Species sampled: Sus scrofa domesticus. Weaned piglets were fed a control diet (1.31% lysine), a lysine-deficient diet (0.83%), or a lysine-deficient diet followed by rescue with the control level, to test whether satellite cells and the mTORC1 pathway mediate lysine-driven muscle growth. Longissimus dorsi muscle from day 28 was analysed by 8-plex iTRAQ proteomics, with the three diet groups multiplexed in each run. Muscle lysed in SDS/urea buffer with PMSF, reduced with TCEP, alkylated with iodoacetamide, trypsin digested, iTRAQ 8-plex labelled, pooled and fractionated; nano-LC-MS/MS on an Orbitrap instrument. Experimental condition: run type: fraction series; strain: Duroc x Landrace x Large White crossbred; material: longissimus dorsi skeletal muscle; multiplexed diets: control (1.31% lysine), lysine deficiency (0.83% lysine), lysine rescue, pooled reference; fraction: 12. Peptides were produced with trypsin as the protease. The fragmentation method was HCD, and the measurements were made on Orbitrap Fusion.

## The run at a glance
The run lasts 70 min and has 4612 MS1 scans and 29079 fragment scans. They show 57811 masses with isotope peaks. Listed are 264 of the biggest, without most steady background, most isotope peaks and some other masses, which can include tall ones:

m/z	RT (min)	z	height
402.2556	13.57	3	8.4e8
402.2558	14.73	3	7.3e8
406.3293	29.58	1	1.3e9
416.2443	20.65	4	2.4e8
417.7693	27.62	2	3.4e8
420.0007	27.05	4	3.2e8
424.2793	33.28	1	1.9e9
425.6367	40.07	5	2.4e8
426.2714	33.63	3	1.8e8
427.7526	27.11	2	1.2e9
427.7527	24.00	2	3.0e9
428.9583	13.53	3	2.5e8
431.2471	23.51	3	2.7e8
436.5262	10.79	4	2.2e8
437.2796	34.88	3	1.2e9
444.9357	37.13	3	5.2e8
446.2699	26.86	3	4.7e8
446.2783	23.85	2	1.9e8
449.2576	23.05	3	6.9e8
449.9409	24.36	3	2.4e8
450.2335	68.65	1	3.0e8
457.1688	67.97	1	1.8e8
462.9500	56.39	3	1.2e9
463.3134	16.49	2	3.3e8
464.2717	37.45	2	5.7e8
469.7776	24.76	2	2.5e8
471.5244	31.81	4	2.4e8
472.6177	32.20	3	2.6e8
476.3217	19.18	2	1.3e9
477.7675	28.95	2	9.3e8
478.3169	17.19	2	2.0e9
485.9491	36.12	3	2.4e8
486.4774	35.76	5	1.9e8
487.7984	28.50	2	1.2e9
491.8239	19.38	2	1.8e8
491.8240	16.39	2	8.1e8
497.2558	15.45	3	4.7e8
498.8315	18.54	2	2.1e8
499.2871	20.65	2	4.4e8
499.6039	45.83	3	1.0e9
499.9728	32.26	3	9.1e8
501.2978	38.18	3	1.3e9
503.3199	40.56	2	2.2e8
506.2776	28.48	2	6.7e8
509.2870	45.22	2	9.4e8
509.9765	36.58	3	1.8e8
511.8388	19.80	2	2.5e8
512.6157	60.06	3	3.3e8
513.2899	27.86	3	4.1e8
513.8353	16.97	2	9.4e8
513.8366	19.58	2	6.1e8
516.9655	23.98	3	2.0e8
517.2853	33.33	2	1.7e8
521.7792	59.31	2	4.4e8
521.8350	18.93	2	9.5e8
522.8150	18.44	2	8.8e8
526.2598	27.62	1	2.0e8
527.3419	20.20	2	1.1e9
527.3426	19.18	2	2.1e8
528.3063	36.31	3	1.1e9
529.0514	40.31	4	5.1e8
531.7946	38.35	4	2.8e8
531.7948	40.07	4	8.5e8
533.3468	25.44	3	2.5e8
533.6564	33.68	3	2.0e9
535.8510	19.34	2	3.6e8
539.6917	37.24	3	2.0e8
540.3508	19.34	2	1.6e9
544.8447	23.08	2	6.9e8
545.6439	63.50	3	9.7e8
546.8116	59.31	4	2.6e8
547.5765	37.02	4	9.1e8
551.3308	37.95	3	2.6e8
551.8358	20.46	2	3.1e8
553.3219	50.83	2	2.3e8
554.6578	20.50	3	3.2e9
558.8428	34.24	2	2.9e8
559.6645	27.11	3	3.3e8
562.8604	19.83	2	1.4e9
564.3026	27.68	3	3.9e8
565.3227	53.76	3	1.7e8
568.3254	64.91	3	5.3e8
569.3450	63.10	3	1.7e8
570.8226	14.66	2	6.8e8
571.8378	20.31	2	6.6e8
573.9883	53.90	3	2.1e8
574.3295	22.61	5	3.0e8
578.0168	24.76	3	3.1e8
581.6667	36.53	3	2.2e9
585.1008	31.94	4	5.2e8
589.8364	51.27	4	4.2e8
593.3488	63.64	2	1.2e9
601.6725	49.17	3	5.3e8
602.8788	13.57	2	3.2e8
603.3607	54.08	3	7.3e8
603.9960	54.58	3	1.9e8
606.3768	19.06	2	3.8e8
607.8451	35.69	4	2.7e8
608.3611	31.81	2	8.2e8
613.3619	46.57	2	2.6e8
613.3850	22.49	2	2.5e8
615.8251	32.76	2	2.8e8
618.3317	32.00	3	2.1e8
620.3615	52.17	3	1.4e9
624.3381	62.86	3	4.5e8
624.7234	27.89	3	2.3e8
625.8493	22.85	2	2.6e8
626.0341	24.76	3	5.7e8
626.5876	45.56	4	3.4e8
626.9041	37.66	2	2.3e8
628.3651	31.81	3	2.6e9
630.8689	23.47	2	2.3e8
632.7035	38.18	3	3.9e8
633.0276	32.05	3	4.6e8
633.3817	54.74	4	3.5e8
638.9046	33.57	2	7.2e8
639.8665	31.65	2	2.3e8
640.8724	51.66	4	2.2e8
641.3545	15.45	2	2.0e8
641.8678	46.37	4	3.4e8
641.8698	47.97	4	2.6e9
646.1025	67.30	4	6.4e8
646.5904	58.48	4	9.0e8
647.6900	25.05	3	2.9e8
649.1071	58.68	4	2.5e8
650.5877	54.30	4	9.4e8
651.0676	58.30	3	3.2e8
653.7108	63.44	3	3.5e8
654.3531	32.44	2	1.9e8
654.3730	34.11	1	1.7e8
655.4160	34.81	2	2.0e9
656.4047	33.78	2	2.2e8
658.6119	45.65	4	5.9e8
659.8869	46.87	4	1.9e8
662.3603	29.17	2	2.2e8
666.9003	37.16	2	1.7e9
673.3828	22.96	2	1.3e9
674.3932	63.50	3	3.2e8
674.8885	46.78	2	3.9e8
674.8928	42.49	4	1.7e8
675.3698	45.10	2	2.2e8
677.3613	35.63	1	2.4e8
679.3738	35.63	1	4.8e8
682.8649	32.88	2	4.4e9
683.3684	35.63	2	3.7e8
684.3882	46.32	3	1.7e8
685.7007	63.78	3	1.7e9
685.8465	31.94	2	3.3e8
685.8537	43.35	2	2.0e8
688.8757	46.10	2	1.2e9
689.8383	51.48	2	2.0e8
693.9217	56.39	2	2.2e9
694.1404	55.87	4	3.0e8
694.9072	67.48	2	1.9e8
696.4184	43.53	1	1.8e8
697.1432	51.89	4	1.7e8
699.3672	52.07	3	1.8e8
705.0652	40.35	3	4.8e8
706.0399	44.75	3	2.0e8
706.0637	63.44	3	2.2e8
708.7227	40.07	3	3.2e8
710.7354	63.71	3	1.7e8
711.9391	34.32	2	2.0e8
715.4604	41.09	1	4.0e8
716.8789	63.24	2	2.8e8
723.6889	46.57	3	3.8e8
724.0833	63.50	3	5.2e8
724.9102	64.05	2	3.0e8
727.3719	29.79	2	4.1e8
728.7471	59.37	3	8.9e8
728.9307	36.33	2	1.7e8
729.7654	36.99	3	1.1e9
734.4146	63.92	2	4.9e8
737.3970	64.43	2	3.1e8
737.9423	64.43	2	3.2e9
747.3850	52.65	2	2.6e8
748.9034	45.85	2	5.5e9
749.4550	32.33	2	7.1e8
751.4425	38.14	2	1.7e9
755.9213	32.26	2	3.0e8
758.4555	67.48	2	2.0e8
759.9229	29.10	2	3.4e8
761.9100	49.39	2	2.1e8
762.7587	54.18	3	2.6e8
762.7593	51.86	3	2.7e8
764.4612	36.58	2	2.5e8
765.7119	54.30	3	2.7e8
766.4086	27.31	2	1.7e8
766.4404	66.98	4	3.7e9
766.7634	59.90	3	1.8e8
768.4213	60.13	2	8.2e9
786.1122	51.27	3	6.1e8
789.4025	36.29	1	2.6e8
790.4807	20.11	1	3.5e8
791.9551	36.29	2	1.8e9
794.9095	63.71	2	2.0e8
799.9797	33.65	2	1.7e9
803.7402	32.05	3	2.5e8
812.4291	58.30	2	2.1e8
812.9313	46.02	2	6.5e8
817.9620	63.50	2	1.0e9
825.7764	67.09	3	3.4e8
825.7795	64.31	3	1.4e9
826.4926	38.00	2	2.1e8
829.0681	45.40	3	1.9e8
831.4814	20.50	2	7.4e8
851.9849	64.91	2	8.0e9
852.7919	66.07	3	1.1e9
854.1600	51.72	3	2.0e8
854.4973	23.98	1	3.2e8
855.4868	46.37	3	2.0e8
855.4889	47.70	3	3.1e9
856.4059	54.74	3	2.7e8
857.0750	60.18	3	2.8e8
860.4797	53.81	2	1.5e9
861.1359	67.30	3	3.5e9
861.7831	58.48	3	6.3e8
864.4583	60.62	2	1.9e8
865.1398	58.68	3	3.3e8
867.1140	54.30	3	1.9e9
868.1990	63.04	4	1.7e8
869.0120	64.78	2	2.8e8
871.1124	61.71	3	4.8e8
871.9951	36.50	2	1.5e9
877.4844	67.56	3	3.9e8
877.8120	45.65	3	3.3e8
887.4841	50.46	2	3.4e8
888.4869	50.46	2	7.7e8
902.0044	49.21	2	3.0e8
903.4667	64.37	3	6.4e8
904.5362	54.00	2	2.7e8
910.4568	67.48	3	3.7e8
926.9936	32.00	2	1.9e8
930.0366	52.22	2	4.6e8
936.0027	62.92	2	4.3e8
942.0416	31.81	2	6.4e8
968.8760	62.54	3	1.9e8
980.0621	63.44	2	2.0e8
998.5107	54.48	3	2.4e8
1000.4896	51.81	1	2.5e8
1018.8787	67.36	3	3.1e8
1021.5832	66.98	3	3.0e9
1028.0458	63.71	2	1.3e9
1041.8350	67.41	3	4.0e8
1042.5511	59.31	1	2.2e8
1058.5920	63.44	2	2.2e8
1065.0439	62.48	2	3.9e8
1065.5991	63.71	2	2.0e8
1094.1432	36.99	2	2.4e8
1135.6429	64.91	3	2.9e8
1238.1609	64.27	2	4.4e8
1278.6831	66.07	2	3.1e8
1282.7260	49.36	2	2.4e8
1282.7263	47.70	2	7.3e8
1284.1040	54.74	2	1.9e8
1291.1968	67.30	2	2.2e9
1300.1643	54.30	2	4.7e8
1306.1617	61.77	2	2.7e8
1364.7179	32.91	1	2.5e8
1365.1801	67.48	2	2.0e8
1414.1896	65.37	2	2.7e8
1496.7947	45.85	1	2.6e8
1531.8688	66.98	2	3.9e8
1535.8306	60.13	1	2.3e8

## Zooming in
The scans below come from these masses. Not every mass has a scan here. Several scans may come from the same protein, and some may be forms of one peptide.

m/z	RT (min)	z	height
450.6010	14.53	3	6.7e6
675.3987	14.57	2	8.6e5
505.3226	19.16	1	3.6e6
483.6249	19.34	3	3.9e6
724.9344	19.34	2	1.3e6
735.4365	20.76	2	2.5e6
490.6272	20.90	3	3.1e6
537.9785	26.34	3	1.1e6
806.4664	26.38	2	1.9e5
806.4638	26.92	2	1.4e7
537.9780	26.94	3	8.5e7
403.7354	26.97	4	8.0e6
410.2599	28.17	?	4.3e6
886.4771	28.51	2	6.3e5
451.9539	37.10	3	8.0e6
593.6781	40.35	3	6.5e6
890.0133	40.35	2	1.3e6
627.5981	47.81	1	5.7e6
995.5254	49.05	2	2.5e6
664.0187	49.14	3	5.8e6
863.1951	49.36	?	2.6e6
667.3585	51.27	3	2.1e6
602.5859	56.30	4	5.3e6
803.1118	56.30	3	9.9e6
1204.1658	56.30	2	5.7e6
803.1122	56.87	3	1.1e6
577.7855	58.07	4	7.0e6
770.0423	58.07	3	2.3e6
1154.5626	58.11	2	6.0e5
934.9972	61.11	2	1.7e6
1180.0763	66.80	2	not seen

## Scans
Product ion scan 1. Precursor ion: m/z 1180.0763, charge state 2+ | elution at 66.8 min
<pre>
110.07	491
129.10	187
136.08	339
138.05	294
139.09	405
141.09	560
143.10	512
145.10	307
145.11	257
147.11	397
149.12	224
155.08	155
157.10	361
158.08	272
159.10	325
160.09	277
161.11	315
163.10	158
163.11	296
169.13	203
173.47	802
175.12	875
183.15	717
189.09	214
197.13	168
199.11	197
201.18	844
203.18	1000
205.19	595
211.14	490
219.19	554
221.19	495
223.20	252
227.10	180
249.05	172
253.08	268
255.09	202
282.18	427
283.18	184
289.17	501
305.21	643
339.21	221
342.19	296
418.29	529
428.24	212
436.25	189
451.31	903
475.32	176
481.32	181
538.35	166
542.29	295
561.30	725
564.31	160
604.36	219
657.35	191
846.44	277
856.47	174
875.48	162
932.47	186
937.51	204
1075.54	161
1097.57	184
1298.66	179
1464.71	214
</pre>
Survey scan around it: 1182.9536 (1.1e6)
Assigned peaks: none
What it could be: no confident match

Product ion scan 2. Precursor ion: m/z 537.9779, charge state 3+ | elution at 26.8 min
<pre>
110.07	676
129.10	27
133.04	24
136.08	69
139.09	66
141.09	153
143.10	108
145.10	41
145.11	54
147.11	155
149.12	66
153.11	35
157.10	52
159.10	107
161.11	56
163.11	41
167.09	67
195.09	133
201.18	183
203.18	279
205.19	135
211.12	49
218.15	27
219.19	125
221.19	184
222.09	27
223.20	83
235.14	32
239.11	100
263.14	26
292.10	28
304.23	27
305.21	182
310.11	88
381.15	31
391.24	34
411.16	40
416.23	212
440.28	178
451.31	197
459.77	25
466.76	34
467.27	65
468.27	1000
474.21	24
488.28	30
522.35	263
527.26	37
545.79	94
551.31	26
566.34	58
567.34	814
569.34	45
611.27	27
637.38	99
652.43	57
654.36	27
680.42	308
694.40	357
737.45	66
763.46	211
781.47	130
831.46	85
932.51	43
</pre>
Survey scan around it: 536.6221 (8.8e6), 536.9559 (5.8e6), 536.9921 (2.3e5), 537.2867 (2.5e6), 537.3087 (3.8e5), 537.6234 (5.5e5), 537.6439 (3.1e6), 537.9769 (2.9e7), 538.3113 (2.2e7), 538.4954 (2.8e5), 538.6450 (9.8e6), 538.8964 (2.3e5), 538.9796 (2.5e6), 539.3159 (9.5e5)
Assigned peaks: 451.31 [y1 +K[iTRAQ8plex]], 522.35 [y2 +A], 637.38 [y3 +D], 694.40 [y4 +G], 831.46 [y5 +H], 416.23 [y5²⁺], 932.51 [y6 +T], 466.76 [y6²⁺], 468.27 [b1 +[iTRAQ8plex]-Y], 567.34 [b2 +V], 680.42 [b3 +I], 781.47 [b4 +T], 459.77 [b5²⁺ +H], 488.28 [b6²⁺ +G], 545.79 [b7²⁺ +D], 763.46 [b4-H2O], 440.28 [a1], 652.43 [a3], 167.09 [internal HG-CO], 195.09 [internal HG], 211.12 [internal TH-CO], 239.11 [internal TH], 310.11 [internal HGD], 381.15 [internal HGDA], 411.16 [internal THGD], 110.07 [immonium H], 136.08 [immonium Y]
What it could be:
1. [iTRAQ8plex]-YVITHGDAK[iTRAQ8plex]	99%

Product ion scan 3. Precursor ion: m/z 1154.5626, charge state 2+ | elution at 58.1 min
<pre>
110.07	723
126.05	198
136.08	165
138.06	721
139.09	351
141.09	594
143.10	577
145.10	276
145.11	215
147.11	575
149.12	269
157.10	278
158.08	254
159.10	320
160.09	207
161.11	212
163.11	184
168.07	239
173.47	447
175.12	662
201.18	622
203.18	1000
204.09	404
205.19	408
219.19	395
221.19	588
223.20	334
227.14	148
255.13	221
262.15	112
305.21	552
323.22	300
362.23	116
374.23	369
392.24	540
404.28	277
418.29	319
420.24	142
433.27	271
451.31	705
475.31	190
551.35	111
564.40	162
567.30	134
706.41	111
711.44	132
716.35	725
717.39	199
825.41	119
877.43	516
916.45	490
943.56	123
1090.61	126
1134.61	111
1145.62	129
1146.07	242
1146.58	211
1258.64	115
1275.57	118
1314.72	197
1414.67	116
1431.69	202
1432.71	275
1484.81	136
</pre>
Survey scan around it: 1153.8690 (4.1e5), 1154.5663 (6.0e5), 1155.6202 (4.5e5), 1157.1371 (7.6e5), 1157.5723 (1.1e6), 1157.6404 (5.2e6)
Assigned peaks: 175.12 [y1 +R], 262.15 [y2 +S], 567.30 [y5 +PAH], 916.45 [y7 +WY], 1431.69 [y11], 716.35 [y11²⁺], 392.24 [b1 +[iTRAQ8plex]-S], 877.43 [b5], 1414.67 [y11-NH3], 1146.07 [p-NH3²⁺], 110.07 [immonium H], 136.08 [immonium Y]
What it could be:
1. [iTRAQ8plex]-SPSWDPFRDWYPAHSR	90%

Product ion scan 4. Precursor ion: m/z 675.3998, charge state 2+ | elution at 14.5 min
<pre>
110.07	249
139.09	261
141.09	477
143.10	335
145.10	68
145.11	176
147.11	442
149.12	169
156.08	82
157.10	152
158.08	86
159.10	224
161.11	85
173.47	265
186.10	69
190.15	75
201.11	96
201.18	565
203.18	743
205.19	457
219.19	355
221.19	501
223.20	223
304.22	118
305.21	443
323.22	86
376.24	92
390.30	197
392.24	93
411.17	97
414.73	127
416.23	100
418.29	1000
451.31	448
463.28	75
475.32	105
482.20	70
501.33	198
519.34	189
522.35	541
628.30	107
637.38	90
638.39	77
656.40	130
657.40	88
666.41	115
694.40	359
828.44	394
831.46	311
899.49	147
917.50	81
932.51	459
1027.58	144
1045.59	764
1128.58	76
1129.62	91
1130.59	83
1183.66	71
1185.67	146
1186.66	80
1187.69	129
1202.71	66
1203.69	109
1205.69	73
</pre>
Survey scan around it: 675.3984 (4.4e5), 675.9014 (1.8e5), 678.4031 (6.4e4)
Compared with scan 2, this peptide measures about 262.13 Da lighter. The peaks in common include scan 2's y1, y2, y3, y4, y5, y5²⁺ and y6. Moved by the same mass, divided by the ion's charge: that scan's b3 to 418.29 (b1 here), b4 to 519.34 (b2 here), b7²⁺ to 414.73 (b5²⁺ here).
Assigned peaks: 451.31 [y1 +K[iTRAQ8plex]], 522.35 [y2 +A], 637.38 [y3 +D], 694.40 [y4 +G], 831.46 [y5 +H], 416.23 [y5²⁺], 932.51 [y6 +T], 418.29 [b1 +[iTRAQ8plex]-I], 519.34 [b2 +T], 656.40 [b3 +H], 828.44 [b5 +GD], 414.73 [b5²⁺], 899.49 [b6 +A], 501.33 [b2-H2O], 638.39 [b3-H2O], 390.30 [a1], 666.41 [p-H2O²⁺], 110.07 [immonium H]
What it could be:
1. [iTRAQ8plex]-ITHGDAK[iTRAQ8plex]	99%

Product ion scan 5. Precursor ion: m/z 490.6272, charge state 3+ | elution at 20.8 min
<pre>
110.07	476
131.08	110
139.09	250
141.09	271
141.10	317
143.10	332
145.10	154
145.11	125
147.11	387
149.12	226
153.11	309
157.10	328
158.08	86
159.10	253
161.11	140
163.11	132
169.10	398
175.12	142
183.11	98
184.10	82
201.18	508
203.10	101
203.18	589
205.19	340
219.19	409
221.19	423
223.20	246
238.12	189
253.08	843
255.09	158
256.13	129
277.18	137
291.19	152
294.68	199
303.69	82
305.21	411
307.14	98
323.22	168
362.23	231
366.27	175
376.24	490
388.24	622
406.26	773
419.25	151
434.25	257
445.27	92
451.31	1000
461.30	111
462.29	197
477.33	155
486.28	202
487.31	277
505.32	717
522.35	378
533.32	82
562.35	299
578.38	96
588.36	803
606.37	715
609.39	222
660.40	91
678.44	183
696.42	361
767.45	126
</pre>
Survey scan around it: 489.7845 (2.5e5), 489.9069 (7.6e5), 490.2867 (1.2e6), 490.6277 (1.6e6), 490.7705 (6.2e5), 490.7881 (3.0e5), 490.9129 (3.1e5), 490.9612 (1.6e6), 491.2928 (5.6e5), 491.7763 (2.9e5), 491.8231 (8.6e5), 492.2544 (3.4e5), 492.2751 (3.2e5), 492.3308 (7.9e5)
Assigned peaks: 451.31 [y1 +K[iTRAQ8plex]], 522.35 [y2 +A], 609.39 [y3 +S], 696.42 [y4 +S], 767.45 [y5 +A], 406.26 [b1 +[iTRAQ8plex]-T], 505.32 [b2 +V], 606.37 [b3 +T], 487.31 [b2-H2O], 588.36 [b3-H2O], 477.33 [a2], 578.38 [a3], 238.12 [internal PAS-H2O], 256.13 [internal PAS], 305.21 [whole tag]
What it could be:
1. [iTRAQ8plex]-TVTPASSAK[iTRAQ8plex]	99%

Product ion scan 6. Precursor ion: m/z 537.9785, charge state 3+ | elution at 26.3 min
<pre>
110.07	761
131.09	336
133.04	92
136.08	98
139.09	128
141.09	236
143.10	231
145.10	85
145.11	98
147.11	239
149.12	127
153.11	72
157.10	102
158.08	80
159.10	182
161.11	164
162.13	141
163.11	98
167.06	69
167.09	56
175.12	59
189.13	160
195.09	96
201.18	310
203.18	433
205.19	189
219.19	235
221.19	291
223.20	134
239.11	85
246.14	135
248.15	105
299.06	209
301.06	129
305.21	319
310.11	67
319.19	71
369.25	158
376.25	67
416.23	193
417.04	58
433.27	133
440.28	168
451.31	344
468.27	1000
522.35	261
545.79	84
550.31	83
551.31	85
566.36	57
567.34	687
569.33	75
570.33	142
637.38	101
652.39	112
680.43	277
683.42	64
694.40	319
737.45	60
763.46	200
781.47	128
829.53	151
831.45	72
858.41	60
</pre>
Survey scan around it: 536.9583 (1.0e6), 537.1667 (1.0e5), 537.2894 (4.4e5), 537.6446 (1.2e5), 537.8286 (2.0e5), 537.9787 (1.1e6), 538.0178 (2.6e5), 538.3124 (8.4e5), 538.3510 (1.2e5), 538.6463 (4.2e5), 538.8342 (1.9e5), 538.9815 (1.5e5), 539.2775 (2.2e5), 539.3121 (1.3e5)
The same precursor as scan 2 and at about the same time. Shared peaks include scan 2's b4, b7²⁺, y1, y2, y3, y4, y5 and y5²⁺.
Assigned peaks: 451.31 [y1 +K[iTRAQ8plex]], 522.35 [y2 +A], 637.38 [y3 +D], 319.19 [y3²⁺], 694.40 [y4 +G], 831.45 [y5 +H], 416.23 [y5²⁺], 468.27 [b1 +[iTRAQ8plex]-Y], 567.34 [b2 +V], 680.43 [b3 +I], 781.47 [b4 +T], 545.79 [b7²⁺ +HGD], 763.46 [b4-H2O], 440.28 [a1], 167.09 [internal HG-CO], 195.09 [internal HG], 239.11 [internal TH], 310.11 [internal HGD], 110.07 [immonium H], 136.08 [immonium Y]
What it could be:
1. [iTRAQ8plex]-YVITHGDAK[iTRAQ8plex]	99%

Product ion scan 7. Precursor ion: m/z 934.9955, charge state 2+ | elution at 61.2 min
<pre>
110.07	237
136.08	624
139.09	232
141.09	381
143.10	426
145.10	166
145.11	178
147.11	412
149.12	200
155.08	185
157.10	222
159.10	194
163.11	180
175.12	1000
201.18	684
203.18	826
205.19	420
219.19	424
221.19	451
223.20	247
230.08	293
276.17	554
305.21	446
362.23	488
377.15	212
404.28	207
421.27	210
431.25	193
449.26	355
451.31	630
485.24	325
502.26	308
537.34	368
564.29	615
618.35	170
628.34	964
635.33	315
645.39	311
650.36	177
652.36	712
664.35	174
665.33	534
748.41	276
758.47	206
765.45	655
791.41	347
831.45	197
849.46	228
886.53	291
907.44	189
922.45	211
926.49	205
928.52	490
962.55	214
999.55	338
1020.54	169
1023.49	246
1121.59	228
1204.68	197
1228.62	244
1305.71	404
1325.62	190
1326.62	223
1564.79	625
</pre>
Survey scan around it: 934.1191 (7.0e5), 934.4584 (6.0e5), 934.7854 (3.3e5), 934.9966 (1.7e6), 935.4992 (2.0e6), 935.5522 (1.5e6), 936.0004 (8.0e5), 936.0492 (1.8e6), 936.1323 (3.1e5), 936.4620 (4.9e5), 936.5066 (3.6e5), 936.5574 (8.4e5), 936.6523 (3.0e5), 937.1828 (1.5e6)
Assigned peaks: 175.12 [y1 +R], 276.17 [y2 +T], 502.26 [y4 +PE], 665.33 [y5 +Y], 907.44 [y7 +LE], 1020.54 [y8 +L], 1121.59 [y9 +T], 1305.71 [y11 +AL], 362.23 [b1 +[iTRAQ8plex]-G], 449.26 [b2 +S], 564.29 [b3 +D], 635.33 [b4 +A], 748.41 [b5 +L], 849.46 [b6 +T], 962.55 [b7 +L], 1204.68 [b9 +LE], 485.24 [y4-NH3], 431.25 [b2-H2O], 831.45 [b6-H2O], 421.27 [a2], 926.49 [p-NH3²⁺], 136.08 [immonium Y]
What it could be:
1. [iTRAQ8plex]-GSDALTLLEYPETR	99%

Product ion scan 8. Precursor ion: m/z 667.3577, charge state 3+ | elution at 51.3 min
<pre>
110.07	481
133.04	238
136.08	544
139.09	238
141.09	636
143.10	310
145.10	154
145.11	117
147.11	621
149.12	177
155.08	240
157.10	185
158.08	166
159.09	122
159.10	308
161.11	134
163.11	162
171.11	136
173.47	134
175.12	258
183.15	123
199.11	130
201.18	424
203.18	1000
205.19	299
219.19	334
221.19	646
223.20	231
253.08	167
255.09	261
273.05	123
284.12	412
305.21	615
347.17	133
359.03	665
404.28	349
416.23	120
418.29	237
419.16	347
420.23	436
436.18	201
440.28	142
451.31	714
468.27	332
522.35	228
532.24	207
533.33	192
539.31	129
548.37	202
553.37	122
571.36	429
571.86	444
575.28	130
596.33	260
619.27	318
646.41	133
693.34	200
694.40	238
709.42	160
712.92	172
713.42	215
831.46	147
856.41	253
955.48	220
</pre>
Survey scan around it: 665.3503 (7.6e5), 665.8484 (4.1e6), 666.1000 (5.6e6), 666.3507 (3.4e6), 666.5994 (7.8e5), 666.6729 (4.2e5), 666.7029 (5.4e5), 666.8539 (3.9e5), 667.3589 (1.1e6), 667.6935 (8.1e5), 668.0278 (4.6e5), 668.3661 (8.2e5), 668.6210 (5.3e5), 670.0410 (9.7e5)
Against scan 6, the neutral mass is about 388.14 Da heavier. Shared peaks include scan 6's y1, y2, y4, y5 and y5²⁺. Moved by the same mass: scan 6's b1 to 856.41 (b4 here), b2 to 955.48 (b5 here).
Assigned peaks: 451.31 [y1 +K[iTRAQ8plex]], 522.35 [y2 +A], 694.40 [y4 +GD], 831.46 [y5 +H], 416.23 [y5²⁺], 420.23 [b1 +[iTRAQ8plex]-N[Deamidated]], 533.33 [b2 +I], 856.41 [b4 +C[Carbamidomethyl]Y], 955.48 [b5 +V], 110.07 [immonium H], 133.04 [immonium C(cam)], 136.08 [immonium Y]
What it could be:
1. [iTRAQ8plex]-N[Deamidated]IC[Carbamidomethyl]YVITHGDAK[iTRAQ8plex]	99%

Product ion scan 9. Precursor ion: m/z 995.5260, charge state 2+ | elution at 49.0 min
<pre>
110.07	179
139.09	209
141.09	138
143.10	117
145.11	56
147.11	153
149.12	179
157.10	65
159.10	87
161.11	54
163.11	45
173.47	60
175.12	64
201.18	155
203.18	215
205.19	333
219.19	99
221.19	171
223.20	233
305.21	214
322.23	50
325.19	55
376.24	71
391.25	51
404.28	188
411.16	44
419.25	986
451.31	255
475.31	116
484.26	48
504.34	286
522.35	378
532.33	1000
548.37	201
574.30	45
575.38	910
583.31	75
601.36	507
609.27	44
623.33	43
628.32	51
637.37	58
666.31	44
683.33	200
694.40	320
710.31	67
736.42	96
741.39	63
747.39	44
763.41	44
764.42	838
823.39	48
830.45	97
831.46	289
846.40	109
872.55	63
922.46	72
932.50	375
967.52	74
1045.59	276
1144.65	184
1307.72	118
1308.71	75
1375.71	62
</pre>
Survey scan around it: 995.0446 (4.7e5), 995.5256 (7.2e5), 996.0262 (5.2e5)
Relative to scan 8, the neutral mass is about 10.01 Da lighter. Shared peaks include scan 8's y1, y2, y4 and y5. Shifted by that mass: that scan's b4 to 846.40.
Assigned peaks: 451.31 [y1 +K[iTRAQ8plex]], 522.35 [y2 +A], 637.37 [y3 +D], 694.40 [y4 +G], 831.46 [y5 +H], 932.50 [y6 +T], 1045.59 [y7 +I], 1144.65 [y8 +V], 1307.72 [y9 +Y], 419.25 [b1 +[iTRAQ8plex]-N], 532.33 [b2 +I], 683.33 [b3 +C[Trioxidation]], 846.40 [b4 +Y], 666.31 [b3-NH3], 391.25 [a1], 504.34 [a2], 110.07 [immonium H], 305.21 [whole tag]
What it could be:
1. [iTRAQ8plex]-NIC[Trioxidation]YVITHGDAK[iTRAQ8plex]	90%

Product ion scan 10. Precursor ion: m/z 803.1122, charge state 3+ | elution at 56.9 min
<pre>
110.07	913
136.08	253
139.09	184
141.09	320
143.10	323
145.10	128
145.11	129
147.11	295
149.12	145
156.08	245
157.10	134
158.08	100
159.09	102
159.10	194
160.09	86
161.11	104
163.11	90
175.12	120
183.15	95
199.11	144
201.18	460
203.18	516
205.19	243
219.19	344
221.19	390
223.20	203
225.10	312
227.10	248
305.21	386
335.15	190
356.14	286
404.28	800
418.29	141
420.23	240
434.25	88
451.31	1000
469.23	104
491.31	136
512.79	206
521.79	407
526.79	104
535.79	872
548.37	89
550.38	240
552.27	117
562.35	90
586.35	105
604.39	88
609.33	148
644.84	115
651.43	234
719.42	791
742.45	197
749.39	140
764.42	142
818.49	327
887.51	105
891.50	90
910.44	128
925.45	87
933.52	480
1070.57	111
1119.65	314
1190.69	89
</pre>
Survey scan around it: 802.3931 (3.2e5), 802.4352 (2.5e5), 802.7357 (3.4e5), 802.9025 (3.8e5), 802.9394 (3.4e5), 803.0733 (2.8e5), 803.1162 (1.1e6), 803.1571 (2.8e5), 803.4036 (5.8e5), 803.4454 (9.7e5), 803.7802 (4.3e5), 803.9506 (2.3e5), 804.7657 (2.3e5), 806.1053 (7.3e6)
Assigned peaks: 451.31 [y1 +K[iTRAQ8plex]], 550.38 [y2 +V], 651.43 [y3 +T], 1119.65 [y7], 1190.69 [y8 +A], 404.28 [b1 +[iTRAQ8plex]-V], 491.31 [b2 +S], 604.39 [b3 +L], 719.42 [b4 +D], 818.49 [b5 +V], 933.52 [b6 +N[Deamidated]], 1070.57 [b7 +H], 535.79 [b7²⁺], 609.33 [b8²⁺ +F], 644.84 [b9²⁺ +A], 526.79 [b7-H2O²⁺], 199.11 [internal PE-CO], 227.10 [internal PE], 356.14 [internal PEE], 110.07 [immonium H]
What it could be:
1. [iTRAQ8plex]-VSLDVN[Deamidated]HFAPEELTVK[iTRAQ8plex]	99%

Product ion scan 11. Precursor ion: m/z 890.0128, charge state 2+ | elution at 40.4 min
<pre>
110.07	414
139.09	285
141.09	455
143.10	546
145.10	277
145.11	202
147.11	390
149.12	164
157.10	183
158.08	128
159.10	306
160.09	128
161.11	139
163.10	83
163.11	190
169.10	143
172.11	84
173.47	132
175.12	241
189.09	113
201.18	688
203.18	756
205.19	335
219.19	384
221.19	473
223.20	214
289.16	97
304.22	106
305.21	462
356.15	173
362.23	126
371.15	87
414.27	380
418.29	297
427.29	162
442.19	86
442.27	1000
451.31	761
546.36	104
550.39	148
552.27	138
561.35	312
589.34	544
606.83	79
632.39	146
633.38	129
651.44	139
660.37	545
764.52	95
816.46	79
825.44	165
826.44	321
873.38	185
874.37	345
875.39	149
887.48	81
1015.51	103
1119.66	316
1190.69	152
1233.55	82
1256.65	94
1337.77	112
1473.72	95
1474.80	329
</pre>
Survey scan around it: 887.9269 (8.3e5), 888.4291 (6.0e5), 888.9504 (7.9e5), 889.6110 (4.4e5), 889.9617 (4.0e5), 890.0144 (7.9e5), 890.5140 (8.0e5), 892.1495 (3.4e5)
Against scan 10, the neutral mass is about 628.30 Da lighter. Shared peaks include scan 10's y1, y2, y3, y7 and y8. Shifted by that mass: scan 10's b7 to 442.27 (b1 here).
Assigned peaks: 451.31 [y1 +K[iTRAQ8plex]], 550.39 [y2 +V], 651.44 [y3 +T], 764.52 [y4 +L], 1119.66 [y7 +PEE], 1190.69 [y8 +A], 1337.77 [y9 +F], 442.27 [b1 +[iTRAQ8plex]-H], 589.34 [b2 +F], 660.37 [b3 +A], 1015.51 [b6 +PEE], 414.27 [a1], 561.35 [a2], 632.39 [a3], 110.07 [immonium H]
What it could be:
1. [iTRAQ8plex]-HFAPEELTVK[iTRAQ8plex]	99%

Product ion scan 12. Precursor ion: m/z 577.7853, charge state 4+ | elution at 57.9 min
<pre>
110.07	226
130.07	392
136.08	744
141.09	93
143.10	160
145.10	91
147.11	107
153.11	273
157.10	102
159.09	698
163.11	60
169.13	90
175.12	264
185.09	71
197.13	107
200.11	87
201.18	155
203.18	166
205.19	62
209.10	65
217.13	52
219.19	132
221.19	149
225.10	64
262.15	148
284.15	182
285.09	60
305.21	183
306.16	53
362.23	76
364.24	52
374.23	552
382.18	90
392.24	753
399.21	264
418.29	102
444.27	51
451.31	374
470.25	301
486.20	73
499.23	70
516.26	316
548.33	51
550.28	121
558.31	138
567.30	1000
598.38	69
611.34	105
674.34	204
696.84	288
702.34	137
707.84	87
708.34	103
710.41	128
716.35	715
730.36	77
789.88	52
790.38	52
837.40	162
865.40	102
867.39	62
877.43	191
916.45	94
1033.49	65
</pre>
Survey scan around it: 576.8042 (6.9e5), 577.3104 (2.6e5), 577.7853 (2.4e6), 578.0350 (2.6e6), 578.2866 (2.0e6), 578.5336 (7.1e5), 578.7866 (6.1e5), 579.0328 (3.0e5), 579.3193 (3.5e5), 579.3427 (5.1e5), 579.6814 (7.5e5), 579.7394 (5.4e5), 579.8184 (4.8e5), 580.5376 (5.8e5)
The same neutral mass as scan 3, in a different charge state and at about the same time. The peaks in common include that scan's b5, y1, y2, y5, y7 and y11²⁺.
Assigned peaks: 175.12 [y1 +R], 262.15 [y2 +S], 399.21 [y3 +H], 200.11 [y3²⁺], 470.25 [y4 +A], 567.30 [y5 +P], 284.15 [y5²⁺], 730.36 [y6 +Y], 916.45 [y7 +W], 306.16 [y7³⁺], 716.35 [y11²⁺], 877.43 [b5], 696.84 [b9²⁺], 789.88 [b10²⁺ +W], 382.18 [y3-NH3], 550.28 [y5-NH3], 707.84 [y11-NH3²⁺], 558.31 [b3-H2O], 157.10 [internal PS-CO], 185.09 [internal PS], 209.10 [internal AH], 225.10 [internal HS], 486.20 [internal PSWD], 516.26 [internal DPFR], 702.34 [internal PFRDW], 865.40 [internal PFRDWY], 110.07 [immonium H], 136.08 [immonium Y], 159.09 [immonium W], 708.34 [y11-NH3²⁺ 13C]
What it could be:
1. [iTRAQ8plex]-SPSWDPFRDWYPAHSR	99%

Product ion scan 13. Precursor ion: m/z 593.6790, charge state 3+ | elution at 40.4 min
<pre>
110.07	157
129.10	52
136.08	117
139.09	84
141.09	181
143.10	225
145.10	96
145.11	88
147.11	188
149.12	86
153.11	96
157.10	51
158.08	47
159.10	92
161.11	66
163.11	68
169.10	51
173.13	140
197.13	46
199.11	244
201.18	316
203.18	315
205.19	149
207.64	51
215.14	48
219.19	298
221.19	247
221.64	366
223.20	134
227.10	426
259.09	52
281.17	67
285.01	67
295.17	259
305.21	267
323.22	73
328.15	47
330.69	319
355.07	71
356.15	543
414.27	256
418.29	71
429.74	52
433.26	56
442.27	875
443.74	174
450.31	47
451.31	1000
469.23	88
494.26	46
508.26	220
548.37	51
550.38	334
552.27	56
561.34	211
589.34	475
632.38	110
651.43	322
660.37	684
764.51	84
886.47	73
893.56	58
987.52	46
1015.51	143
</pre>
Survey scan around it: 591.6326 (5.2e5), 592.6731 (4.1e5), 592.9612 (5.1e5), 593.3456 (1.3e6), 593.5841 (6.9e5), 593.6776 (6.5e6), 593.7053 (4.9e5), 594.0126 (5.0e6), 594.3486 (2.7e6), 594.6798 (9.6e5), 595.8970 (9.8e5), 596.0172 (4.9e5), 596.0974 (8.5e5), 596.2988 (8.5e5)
The same neutral mass as scan 11, in a different charge state and at about the same time. The peaks in common include scan 11's b1, b2, b3, b6, y1, y2, y3 and y4.
Assigned peaks: 451.31 [y1 +K[iTRAQ8plex]], 550.38 [y2 +V], 651.43 [y3 +T], 764.51 [y4 +L], 893.56 [y5 +E], 442.27 [b1 +[iTRAQ8plex]-H], 221.64 [b1²⁺], 589.34 [b2 +F], 295.17 [b2²⁺], 660.37 [b3 +A], 330.69 [b3²⁺], 886.47 [b5 +PE], 443.74 [b5²⁺], 1015.51 [b6 +E], 508.26 [b6²⁺], 414.27 [a1], 561.34 [a2], 632.38 [a3], 987.52 [a6], 169.10 [internal AP], 199.11 [internal PE-CO], 227.10 [internal PE], 259.09 [internal EE], 356.15 [internal PEE], 469.23 [internal PEEL], 110.07 [immonium H]
What it could be:
1. [iTRAQ8plex]-HFAPEELTVK[iTRAQ8plex]	99%

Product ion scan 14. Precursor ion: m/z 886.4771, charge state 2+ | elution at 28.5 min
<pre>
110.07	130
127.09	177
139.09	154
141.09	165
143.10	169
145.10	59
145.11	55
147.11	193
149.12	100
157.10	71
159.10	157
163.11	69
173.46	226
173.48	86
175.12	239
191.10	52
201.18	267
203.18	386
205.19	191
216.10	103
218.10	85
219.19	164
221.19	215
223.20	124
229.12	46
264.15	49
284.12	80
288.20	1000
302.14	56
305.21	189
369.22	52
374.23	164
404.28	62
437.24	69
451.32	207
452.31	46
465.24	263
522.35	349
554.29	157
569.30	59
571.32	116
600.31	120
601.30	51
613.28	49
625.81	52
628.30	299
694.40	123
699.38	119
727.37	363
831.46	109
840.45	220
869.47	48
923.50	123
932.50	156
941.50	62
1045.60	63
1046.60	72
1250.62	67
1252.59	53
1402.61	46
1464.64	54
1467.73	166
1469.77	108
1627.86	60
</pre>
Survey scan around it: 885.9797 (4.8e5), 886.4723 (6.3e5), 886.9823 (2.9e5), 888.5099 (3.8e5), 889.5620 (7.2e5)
Compared with scan 6, this peptide measures about 160.03 Da heavier. Shared peaks include scan 6's y1, y2, y4 and y5. Shifted by that mass, divided by the ion's charge: that scan's b1 to 628.30 (b2 here), b2 to 727.37 (b3 here), b3 to 840.45 (b4 here), b4 to 941.50 (b5 here), b7²⁺ to 625.81 (b8²⁺ here).
Assigned peaks: 451.32 [y1 +K[iTRAQ8plex]], 522.35 [y2 +A], 694.40 [y4 +GD], 831.46 [y5 +H], 932.50 [y6 +T], 1045.60 [y7 +I], 465.24 [b1 +[iTRAQ8plex]-C[Carbamidomethyl]], 628.30 [b2 +Y], 727.37 [b3 +V], 840.45 [b4 +I], 941.50 [b5 +T], 1250.62 [b8 +HGD], 625.81 [b8²⁺], 923.50 [b5-H2O], 437.24 [a1], 600.31 [a2], 699.38 [a3], 110.07 [immonium H], 1046.60 [y7 13C]
What it could be:
1. [iTRAQ8plex]-C[Carbamidomethyl]YVITHGDAK[iTRAQ8plex]	99%

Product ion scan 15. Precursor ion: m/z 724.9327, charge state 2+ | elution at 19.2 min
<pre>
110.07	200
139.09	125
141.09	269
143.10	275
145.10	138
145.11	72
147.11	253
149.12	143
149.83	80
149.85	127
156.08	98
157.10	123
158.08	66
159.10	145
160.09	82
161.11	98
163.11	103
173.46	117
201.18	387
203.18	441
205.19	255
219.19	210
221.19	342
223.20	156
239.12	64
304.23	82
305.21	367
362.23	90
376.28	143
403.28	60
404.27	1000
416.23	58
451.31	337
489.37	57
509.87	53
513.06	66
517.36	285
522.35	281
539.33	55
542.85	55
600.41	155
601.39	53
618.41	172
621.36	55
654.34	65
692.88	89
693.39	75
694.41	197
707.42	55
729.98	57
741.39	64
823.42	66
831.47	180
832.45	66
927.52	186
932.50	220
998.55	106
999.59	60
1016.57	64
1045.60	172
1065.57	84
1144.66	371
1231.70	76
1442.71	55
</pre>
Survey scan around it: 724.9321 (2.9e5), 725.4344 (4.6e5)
Against scan 4, this peptide measures about 99.07 Da heavier. Recurring here: scan 4's y1, y2, y4, y5, y5²⁺ and y6. Shifted by that mass: that scan's b1 to 517.36 (b2 here), b2 to 618.41 (b3 here), b5 to 927.52 (b6 here), b6 to 998.55 (b7 here).
Assigned peaks: 451.31 [y1 +K[iTRAQ8plex]], 522.35 [y2 +A], 694.41 [y4 +GD], 831.47 [y5 +H], 416.23 [y5²⁺], 932.50 [y6 +T], 1045.60 [y7 +I], 404.27 [b1 +[iTRAQ8plex]-V], 517.36 [b2 +I], 618.41 [b3 +T], 927.52 [b6 +HGD], 998.55 [b7 +A], 600.41 [b3-H2O], 376.28 [a1], 489.37 [a2], 110.07 [immonium H]
What it could be:
1. [iTRAQ8plex]-VITHGDAK[iTRAQ8plex]	99%

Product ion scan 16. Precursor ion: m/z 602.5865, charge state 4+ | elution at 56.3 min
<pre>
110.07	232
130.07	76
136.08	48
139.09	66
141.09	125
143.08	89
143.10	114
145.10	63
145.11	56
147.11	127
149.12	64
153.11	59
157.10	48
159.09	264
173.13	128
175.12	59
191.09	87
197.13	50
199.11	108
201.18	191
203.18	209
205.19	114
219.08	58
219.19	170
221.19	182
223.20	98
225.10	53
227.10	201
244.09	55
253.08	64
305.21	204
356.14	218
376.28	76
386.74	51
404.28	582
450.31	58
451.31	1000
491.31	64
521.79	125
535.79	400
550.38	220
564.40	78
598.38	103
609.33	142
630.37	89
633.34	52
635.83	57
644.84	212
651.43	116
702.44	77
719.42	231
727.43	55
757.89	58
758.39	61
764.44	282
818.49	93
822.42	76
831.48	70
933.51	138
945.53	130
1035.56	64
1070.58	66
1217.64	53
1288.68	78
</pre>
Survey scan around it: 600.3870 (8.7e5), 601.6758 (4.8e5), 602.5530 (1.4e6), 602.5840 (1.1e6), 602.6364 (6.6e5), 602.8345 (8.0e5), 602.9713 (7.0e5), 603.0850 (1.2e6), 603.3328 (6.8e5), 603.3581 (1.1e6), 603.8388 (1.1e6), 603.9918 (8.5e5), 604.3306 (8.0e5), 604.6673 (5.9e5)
The same neutral mass as scan 10, in a different charge state. The peaks in common include scan 10's b6, b7, b7²⁺, b8²⁺, b9²⁺, y1, y2 and y3.
Assigned peaks: 451.31 [y1 +K[iTRAQ8plex]], 550.38 [y2 +V], 651.43 [y3 +T], 404.28 [b1 +[iTRAQ8plex]-V], 491.31 [b2 +S], 719.42 [b4 +LD], 818.49 [b5 +V], 933.51 [b6 +N[Deamidated]], 1070.58 [b7 +H], 535.79 [b7²⁺], 1217.64 [b8 +F], 609.33 [b8²⁺], 1288.68 [b9 +A], 644.84 [b9²⁺], 757.89 [b11²⁺ +PE], 822.42 [b12²⁺ +E], 635.83 [b9-H2O²⁺], 376.28 [a1], 199.11 [internal PE-CO], 227.10 [internal PE], 356.14 [internal PEE], 110.07 [immonium H], 758.39 [b11²⁺ 13C]
What it could be:
1. [iTRAQ8plex]-VSLDVN[Deamidated]HFAPEELTVK[iTRAQ8plex]	99%

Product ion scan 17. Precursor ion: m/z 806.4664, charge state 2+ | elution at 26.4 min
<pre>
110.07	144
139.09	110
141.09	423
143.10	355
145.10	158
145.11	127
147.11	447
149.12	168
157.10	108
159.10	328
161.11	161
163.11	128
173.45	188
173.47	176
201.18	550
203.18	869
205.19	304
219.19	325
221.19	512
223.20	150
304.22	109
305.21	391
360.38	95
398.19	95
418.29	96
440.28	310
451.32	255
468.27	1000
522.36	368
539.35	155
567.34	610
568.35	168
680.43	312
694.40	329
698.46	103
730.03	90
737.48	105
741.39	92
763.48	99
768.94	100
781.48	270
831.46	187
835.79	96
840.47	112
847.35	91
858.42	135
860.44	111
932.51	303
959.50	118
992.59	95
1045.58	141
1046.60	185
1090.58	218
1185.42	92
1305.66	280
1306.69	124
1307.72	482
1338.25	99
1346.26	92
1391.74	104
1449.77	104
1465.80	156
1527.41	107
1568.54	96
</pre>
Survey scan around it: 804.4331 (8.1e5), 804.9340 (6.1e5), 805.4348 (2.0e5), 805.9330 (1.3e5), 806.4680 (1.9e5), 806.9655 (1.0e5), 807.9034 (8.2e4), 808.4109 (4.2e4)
Same neutral mass as scan 6, in a different charge state and at about the same time. Recurring here: scan 6's b1, b2, b3, b4, y1, y2, y4 and y5.
Assigned peaks: 451.32 [y1 +K[iTRAQ8plex]], 522.36 [y2 +A], 694.40 [y4 +GD], 831.46 [y5 +H], 932.51 [y6 +T], 1045.58 [y7 +I], 468.27 [b1 +[iTRAQ8plex]-Y], 567.34 [b2 +V], 680.43 [b3 +I], 781.48 [b4 +T], 1090.58 [b7 +HGD], 763.48 [b4-H2O], 440.28 [a1], 539.35 [a2], 110.07 [immonium H]
What it could be:
1. [iTRAQ8plex]-YVITHGDAK[iTRAQ8plex]	99%

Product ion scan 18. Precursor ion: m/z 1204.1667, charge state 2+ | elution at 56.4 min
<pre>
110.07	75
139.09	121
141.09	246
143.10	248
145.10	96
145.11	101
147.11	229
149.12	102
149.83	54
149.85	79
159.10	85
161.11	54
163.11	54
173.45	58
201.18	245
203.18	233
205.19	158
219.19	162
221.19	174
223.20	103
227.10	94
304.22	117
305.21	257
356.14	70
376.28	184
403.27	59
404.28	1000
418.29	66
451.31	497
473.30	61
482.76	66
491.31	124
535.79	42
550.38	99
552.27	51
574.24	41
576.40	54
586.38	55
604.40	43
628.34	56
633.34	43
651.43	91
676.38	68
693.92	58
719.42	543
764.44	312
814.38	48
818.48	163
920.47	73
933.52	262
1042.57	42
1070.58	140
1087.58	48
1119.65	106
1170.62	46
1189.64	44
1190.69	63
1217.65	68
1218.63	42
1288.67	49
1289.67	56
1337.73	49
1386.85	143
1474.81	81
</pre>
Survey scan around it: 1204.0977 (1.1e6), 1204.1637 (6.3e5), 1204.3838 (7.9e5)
Same neutral mass as scan 16, in a different charge state and at about the same time. Recurring here: that scan's b5, b6, b7, b8, b9, y1, y2 and y3.
Assigned peaks: 451.31 [y1 +K[iTRAQ8plex]], 550.38 [y2 +V], 651.43 [y3 +T], 1119.65 [y7], 1190.69 [y8 +A], 1337.73 [y9 +F], 1474.81 [y10 +H], 404.28 [b1 +[iTRAQ8plex]-V], 491.31 [b2 +S], 604.40 [b3 +L], 719.42 [b4 +D], 818.48 [b5 +V], 933.52 [b6 +N[Deamidated]], 1070.58 [b7 +H], 1217.65 [b8 +F], 1288.67 [b9 +A], 473.30 [b2-H2O], 586.38 [b3-H2O], 920.47 [b14-H2O²⁺], 376.28 [a1], 576.40 [a3], 1189.64 [a8], 227.10 [internal PE], 356.14 [internal PEE], 110.07 [immonium H], 1289.67 [b9 13C]
What it could be:
1. [iTRAQ8plex]-VSLDVN[Deamidated]HFAPEELTVK[iTRAQ8plex]	99%

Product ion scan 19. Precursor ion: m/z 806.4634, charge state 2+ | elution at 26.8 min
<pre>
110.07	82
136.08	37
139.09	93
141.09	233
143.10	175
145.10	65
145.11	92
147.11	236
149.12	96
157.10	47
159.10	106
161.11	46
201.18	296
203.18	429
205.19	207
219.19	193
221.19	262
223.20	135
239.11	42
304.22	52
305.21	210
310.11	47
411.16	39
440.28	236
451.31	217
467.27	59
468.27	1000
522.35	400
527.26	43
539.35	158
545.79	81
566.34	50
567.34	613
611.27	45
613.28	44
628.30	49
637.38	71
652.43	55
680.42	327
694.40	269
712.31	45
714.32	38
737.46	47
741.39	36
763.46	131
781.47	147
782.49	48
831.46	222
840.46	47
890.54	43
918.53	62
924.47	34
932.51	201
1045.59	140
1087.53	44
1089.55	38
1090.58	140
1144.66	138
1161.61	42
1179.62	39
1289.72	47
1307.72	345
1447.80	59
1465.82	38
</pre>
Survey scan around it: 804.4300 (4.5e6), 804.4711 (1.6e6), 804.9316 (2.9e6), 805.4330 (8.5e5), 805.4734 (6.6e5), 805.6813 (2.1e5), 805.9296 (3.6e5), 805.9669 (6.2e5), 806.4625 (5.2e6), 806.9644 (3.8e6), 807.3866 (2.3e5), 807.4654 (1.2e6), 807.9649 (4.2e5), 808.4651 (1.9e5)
Same neutral mass as scan 2, at another charge and at about the same time. The peaks in common include scan 2's b4, b7²⁺, y1, y2, y3, y4, y5 and y6.
Assigned peaks: 451.31 [y1 +K[iTRAQ8plex]], 522.35 [y2 +A], 637.38 [y3 +D], 694.40 [y4 +G], 831.46 [y5 +H], 932.51 [y6 +T], 1045.59 [y7 +I], 1144.66 [y8 +V], 468.27 [b1 +[iTRAQ8plex]-Y], 567.34 [b2 +V], 680.42 [b3 +I], 781.47 [b4 +T], 918.53 [b5 +H], 1090.58 [b7 +GD], 545.79 [b7²⁺], 1161.61 [b8 +A], 763.46 [b4-H2O], 440.28 [a1], 539.35 [a2], 652.43 [a3], 239.11 [internal TH], 310.11 [internal HGD], 411.16 [internal THGD], 110.07 [immonium H], 136.08 [immonium Y]
What it could be:
1. [iTRAQ8plex]-YVITHGDAK[iTRAQ8plex]	99%

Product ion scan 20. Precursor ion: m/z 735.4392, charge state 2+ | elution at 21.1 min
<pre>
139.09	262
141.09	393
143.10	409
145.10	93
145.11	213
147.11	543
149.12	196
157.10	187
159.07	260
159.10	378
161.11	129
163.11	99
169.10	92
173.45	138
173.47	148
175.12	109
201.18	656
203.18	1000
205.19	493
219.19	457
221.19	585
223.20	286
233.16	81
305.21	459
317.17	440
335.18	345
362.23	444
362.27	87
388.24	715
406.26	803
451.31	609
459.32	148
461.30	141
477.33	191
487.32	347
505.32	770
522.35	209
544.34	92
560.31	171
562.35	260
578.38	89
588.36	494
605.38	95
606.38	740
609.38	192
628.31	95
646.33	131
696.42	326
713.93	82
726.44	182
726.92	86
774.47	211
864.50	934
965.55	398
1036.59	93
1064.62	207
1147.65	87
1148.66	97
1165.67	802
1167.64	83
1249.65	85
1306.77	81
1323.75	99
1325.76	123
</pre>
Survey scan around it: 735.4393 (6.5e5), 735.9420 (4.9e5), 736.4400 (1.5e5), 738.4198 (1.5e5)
Same neutral mass as scan 5, in a different charge state and at about the same time. Recurring here: that scan's b1, b2, b3, y1, y2, y3 and y4.
Assigned peaks: 451.31 [y1 +K[iTRAQ8plex]], 522.35 [y2 +A], 609.38 [y3 +S], 696.42 [y4 +S], 864.50 [y6 +PA], 965.55 [y7 +T], 1064.62 [y8 +V], 406.26 [b1 +[iTRAQ8plex]-T], 505.32 [b2 +V], 606.38 [b3 +T], 774.47 [b5 +PA], 487.32 [b2-H2O], 588.36 [b3-H2O], 477.33 [a2], 578.38 [a3], 726.44 [p-H2O²⁺], 726.92 [p-NH3²⁺]
What it could be:
1. [iTRAQ8plex]-TVTPASSAK[iTRAQ8plex]	99%

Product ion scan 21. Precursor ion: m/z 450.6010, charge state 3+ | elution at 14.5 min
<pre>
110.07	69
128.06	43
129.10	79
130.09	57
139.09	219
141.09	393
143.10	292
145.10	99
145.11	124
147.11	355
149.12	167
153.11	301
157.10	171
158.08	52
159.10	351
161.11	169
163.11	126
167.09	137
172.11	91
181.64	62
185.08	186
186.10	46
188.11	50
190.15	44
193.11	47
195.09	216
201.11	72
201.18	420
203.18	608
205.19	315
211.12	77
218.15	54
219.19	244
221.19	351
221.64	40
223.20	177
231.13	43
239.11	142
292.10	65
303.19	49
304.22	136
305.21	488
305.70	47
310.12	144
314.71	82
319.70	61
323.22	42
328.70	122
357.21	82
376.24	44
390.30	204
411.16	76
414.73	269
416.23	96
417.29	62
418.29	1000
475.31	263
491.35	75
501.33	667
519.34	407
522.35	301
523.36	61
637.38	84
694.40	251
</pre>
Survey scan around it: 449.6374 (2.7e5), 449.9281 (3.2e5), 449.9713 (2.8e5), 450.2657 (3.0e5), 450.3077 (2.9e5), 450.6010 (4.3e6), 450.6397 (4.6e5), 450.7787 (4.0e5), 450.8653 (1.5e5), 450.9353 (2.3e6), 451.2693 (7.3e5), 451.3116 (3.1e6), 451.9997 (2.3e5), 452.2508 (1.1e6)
Same neutral mass as scan 4, at another charge and at about the same time. Recurring here: that scan's b1, b2, b5²⁺, y2, y3, y4 and y5²⁺.
Assigned peaks: 522.35 [y2 +AK[iTRAQ8plex]], 637.38 [y3 +D], 694.40 [y4 +G], 416.23 [y5²⁺ +H], 418.29 [b1 +[iTRAQ8plex]-I], 519.34 [b2 +T], 328.70 [b3²⁺ +H], 357.21 [b4²⁺ +G], 414.73 [b5²⁺ +D], 501.33 [b2-H2O], 319.70 [b3-H2O²⁺], 390.30 [a1], 491.35 [a2], 310.12 [internal HGD], 411.16 [internal THGD], 110.07 [immonium H]
What it could be:
1. [iTRAQ8plex]-ITHGDAK[iTRAQ8plex]	95%

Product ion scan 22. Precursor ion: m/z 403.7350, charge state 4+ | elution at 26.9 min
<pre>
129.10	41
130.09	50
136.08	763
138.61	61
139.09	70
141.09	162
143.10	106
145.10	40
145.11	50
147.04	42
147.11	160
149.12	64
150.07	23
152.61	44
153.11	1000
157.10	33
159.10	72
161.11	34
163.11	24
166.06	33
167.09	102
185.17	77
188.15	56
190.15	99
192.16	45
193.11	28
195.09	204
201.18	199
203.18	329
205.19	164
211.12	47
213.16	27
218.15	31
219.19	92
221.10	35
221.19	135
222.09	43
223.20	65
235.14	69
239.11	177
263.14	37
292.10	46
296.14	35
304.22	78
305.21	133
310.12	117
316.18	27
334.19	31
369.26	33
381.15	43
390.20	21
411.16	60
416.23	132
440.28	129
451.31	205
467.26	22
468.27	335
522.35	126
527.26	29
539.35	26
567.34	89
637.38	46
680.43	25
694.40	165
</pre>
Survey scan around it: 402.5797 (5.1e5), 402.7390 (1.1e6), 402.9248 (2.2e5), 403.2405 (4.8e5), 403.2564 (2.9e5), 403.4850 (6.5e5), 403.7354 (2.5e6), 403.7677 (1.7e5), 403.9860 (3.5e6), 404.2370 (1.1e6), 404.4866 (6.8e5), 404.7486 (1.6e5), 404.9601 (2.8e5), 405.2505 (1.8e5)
Same neutral mass as scan 2, in a different charge state and at about the same time. Recurring here: that scan's b1, b2, b3, y1, y2, y3, y4 and y5²⁺.
Assigned peaks: 451.31 [y1 +K[iTRAQ8plex]], 522.35 [y2 +A], 637.38 [y3 +D], 694.40 [y4 +G], 416.23 [y5²⁺ +H], 468.27 [b1 +[iTRAQ8plex]-Y], 567.34 [b2 +V], 680.43 [b3 +I], 440.28 [a1], 539.35 [a2], 296.14 [internal THG], 310.12 [internal HGD], 381.15 [internal HGDA], 411.16 [internal THGD], 136.08 [immonium Y]
What it could be:
1. [iTRAQ8plex]-YVITHGDAK[iTRAQ8plex]	99%

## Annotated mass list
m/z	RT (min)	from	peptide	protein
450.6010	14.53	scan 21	[iTRAQ8plex]-ITHGDAK[iTRAQ8plex]	HUMMLC2B
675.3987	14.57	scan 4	[iTRAQ8plex]-ITHGDAK[iTRAQ8plex]	HUMMLC2B
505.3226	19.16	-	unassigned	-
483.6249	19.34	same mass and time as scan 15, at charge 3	[iTRAQ8plex]-VITHGDAK[iTRAQ8plex]	HUMMLC2B
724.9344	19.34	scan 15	[iTRAQ8plex]-VITHGDAK[iTRAQ8plex]	HUMMLC2B
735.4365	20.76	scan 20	[iTRAQ8plex]-TVTPASSAK[iTRAQ8plex]	DPYSL2
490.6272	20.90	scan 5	[iTRAQ8plex]-TVTPASSAK[iTRAQ8plex]	DPYSL2
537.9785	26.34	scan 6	[iTRAQ8plex]-YVITHGDAK[iTRAQ8plex]	HUMMLC2B
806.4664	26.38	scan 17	[iTRAQ8plex]-YVITHGDAK[iTRAQ8plex]	HUMMLC2B
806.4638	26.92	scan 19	[iTRAQ8plex]-YVITHGDAK[iTRAQ8plex]	HUMMLC2B
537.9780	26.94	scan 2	[iTRAQ8plex]-YVITHGDAK[iTRAQ8plex]	HUMMLC2B
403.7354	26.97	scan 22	[iTRAQ8plex]-YVITHGDAK[iTRAQ8plex]	HUMMLC2B
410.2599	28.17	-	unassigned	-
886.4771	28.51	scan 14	[iTRAQ8plex]-C[Carbamidomethyl]YVITHGDAK[iTRAQ8plex]	HUMMLC2B
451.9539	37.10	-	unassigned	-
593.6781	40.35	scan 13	[iTRAQ8plex]-HFAPEELTVK[iTRAQ8plex]	HSPB1
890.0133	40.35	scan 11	[iTRAQ8plex]-HFAPEELTVK[iTRAQ8plex]	HSPB1
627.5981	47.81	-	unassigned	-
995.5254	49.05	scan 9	[iTRAQ8plex]-NIC[Trioxidation]YVITHGDAK[iTRAQ8plex]	HUMMLC2B
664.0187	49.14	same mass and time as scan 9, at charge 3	[iTRAQ8plex]-NIC[Trioxidation]YVITHGDAK[iTRAQ8plex]	HUMMLC2B
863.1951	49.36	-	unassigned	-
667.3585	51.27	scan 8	[iTRAQ8plex]-N[Deamidated]IC[Carbamidomethyl]YVITHGDAK[iTRAQ8plex]	HUMMLC2B
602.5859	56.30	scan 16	[iTRAQ8plex]-VSLDVN[Deamidated]HFAPEELTVK[iTRAQ8plex]	HSPB1
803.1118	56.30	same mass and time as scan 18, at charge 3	[iTRAQ8plex]-VSLDVN[Deamidated]HFAPEELTVK[iTRAQ8plex]	HSPB1
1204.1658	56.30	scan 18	[iTRAQ8plex]-VSLDVN[Deamidated]HFAPEELTVK[iTRAQ8plex]	HSPB1
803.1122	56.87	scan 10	[iTRAQ8plex]-VSLDVN[Deamidated]HFAPEELTVK[iTRAQ8plex]	HSPB1
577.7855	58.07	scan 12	[iTRAQ8plex]-SPSWDPFRDWYPAHSR	HSPB1
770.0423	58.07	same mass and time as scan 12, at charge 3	[iTRAQ8plex]-SPSWDPFRDWYPAHSR	HSPB1
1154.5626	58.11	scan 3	[iTRAQ8plex]-SPSWDPFRDWYPAHSR	HSPB1
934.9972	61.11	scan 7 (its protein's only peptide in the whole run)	[iTRAQ8plex]-GSDALTLLEYPETR	CDK5RAP3 (rests on one peptide)
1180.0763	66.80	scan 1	unassigned	-

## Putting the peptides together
- Scans 2, 4, 6, 8, 9, 14, 15, 17, 19, 21 and 22: 5 peptides of HUMMLC2B (HUMMLC2B, A1XQT5). These scans cover residues 155-166 of its 169 residues.
- Scans 3, 10, 11, 12, 13, 16 and 18: 3 peptides of Heat shock protein beta-1 (HSPB1, Q5S1U1). These scans cover residues 13-28 and 99-114 of its 207 residues.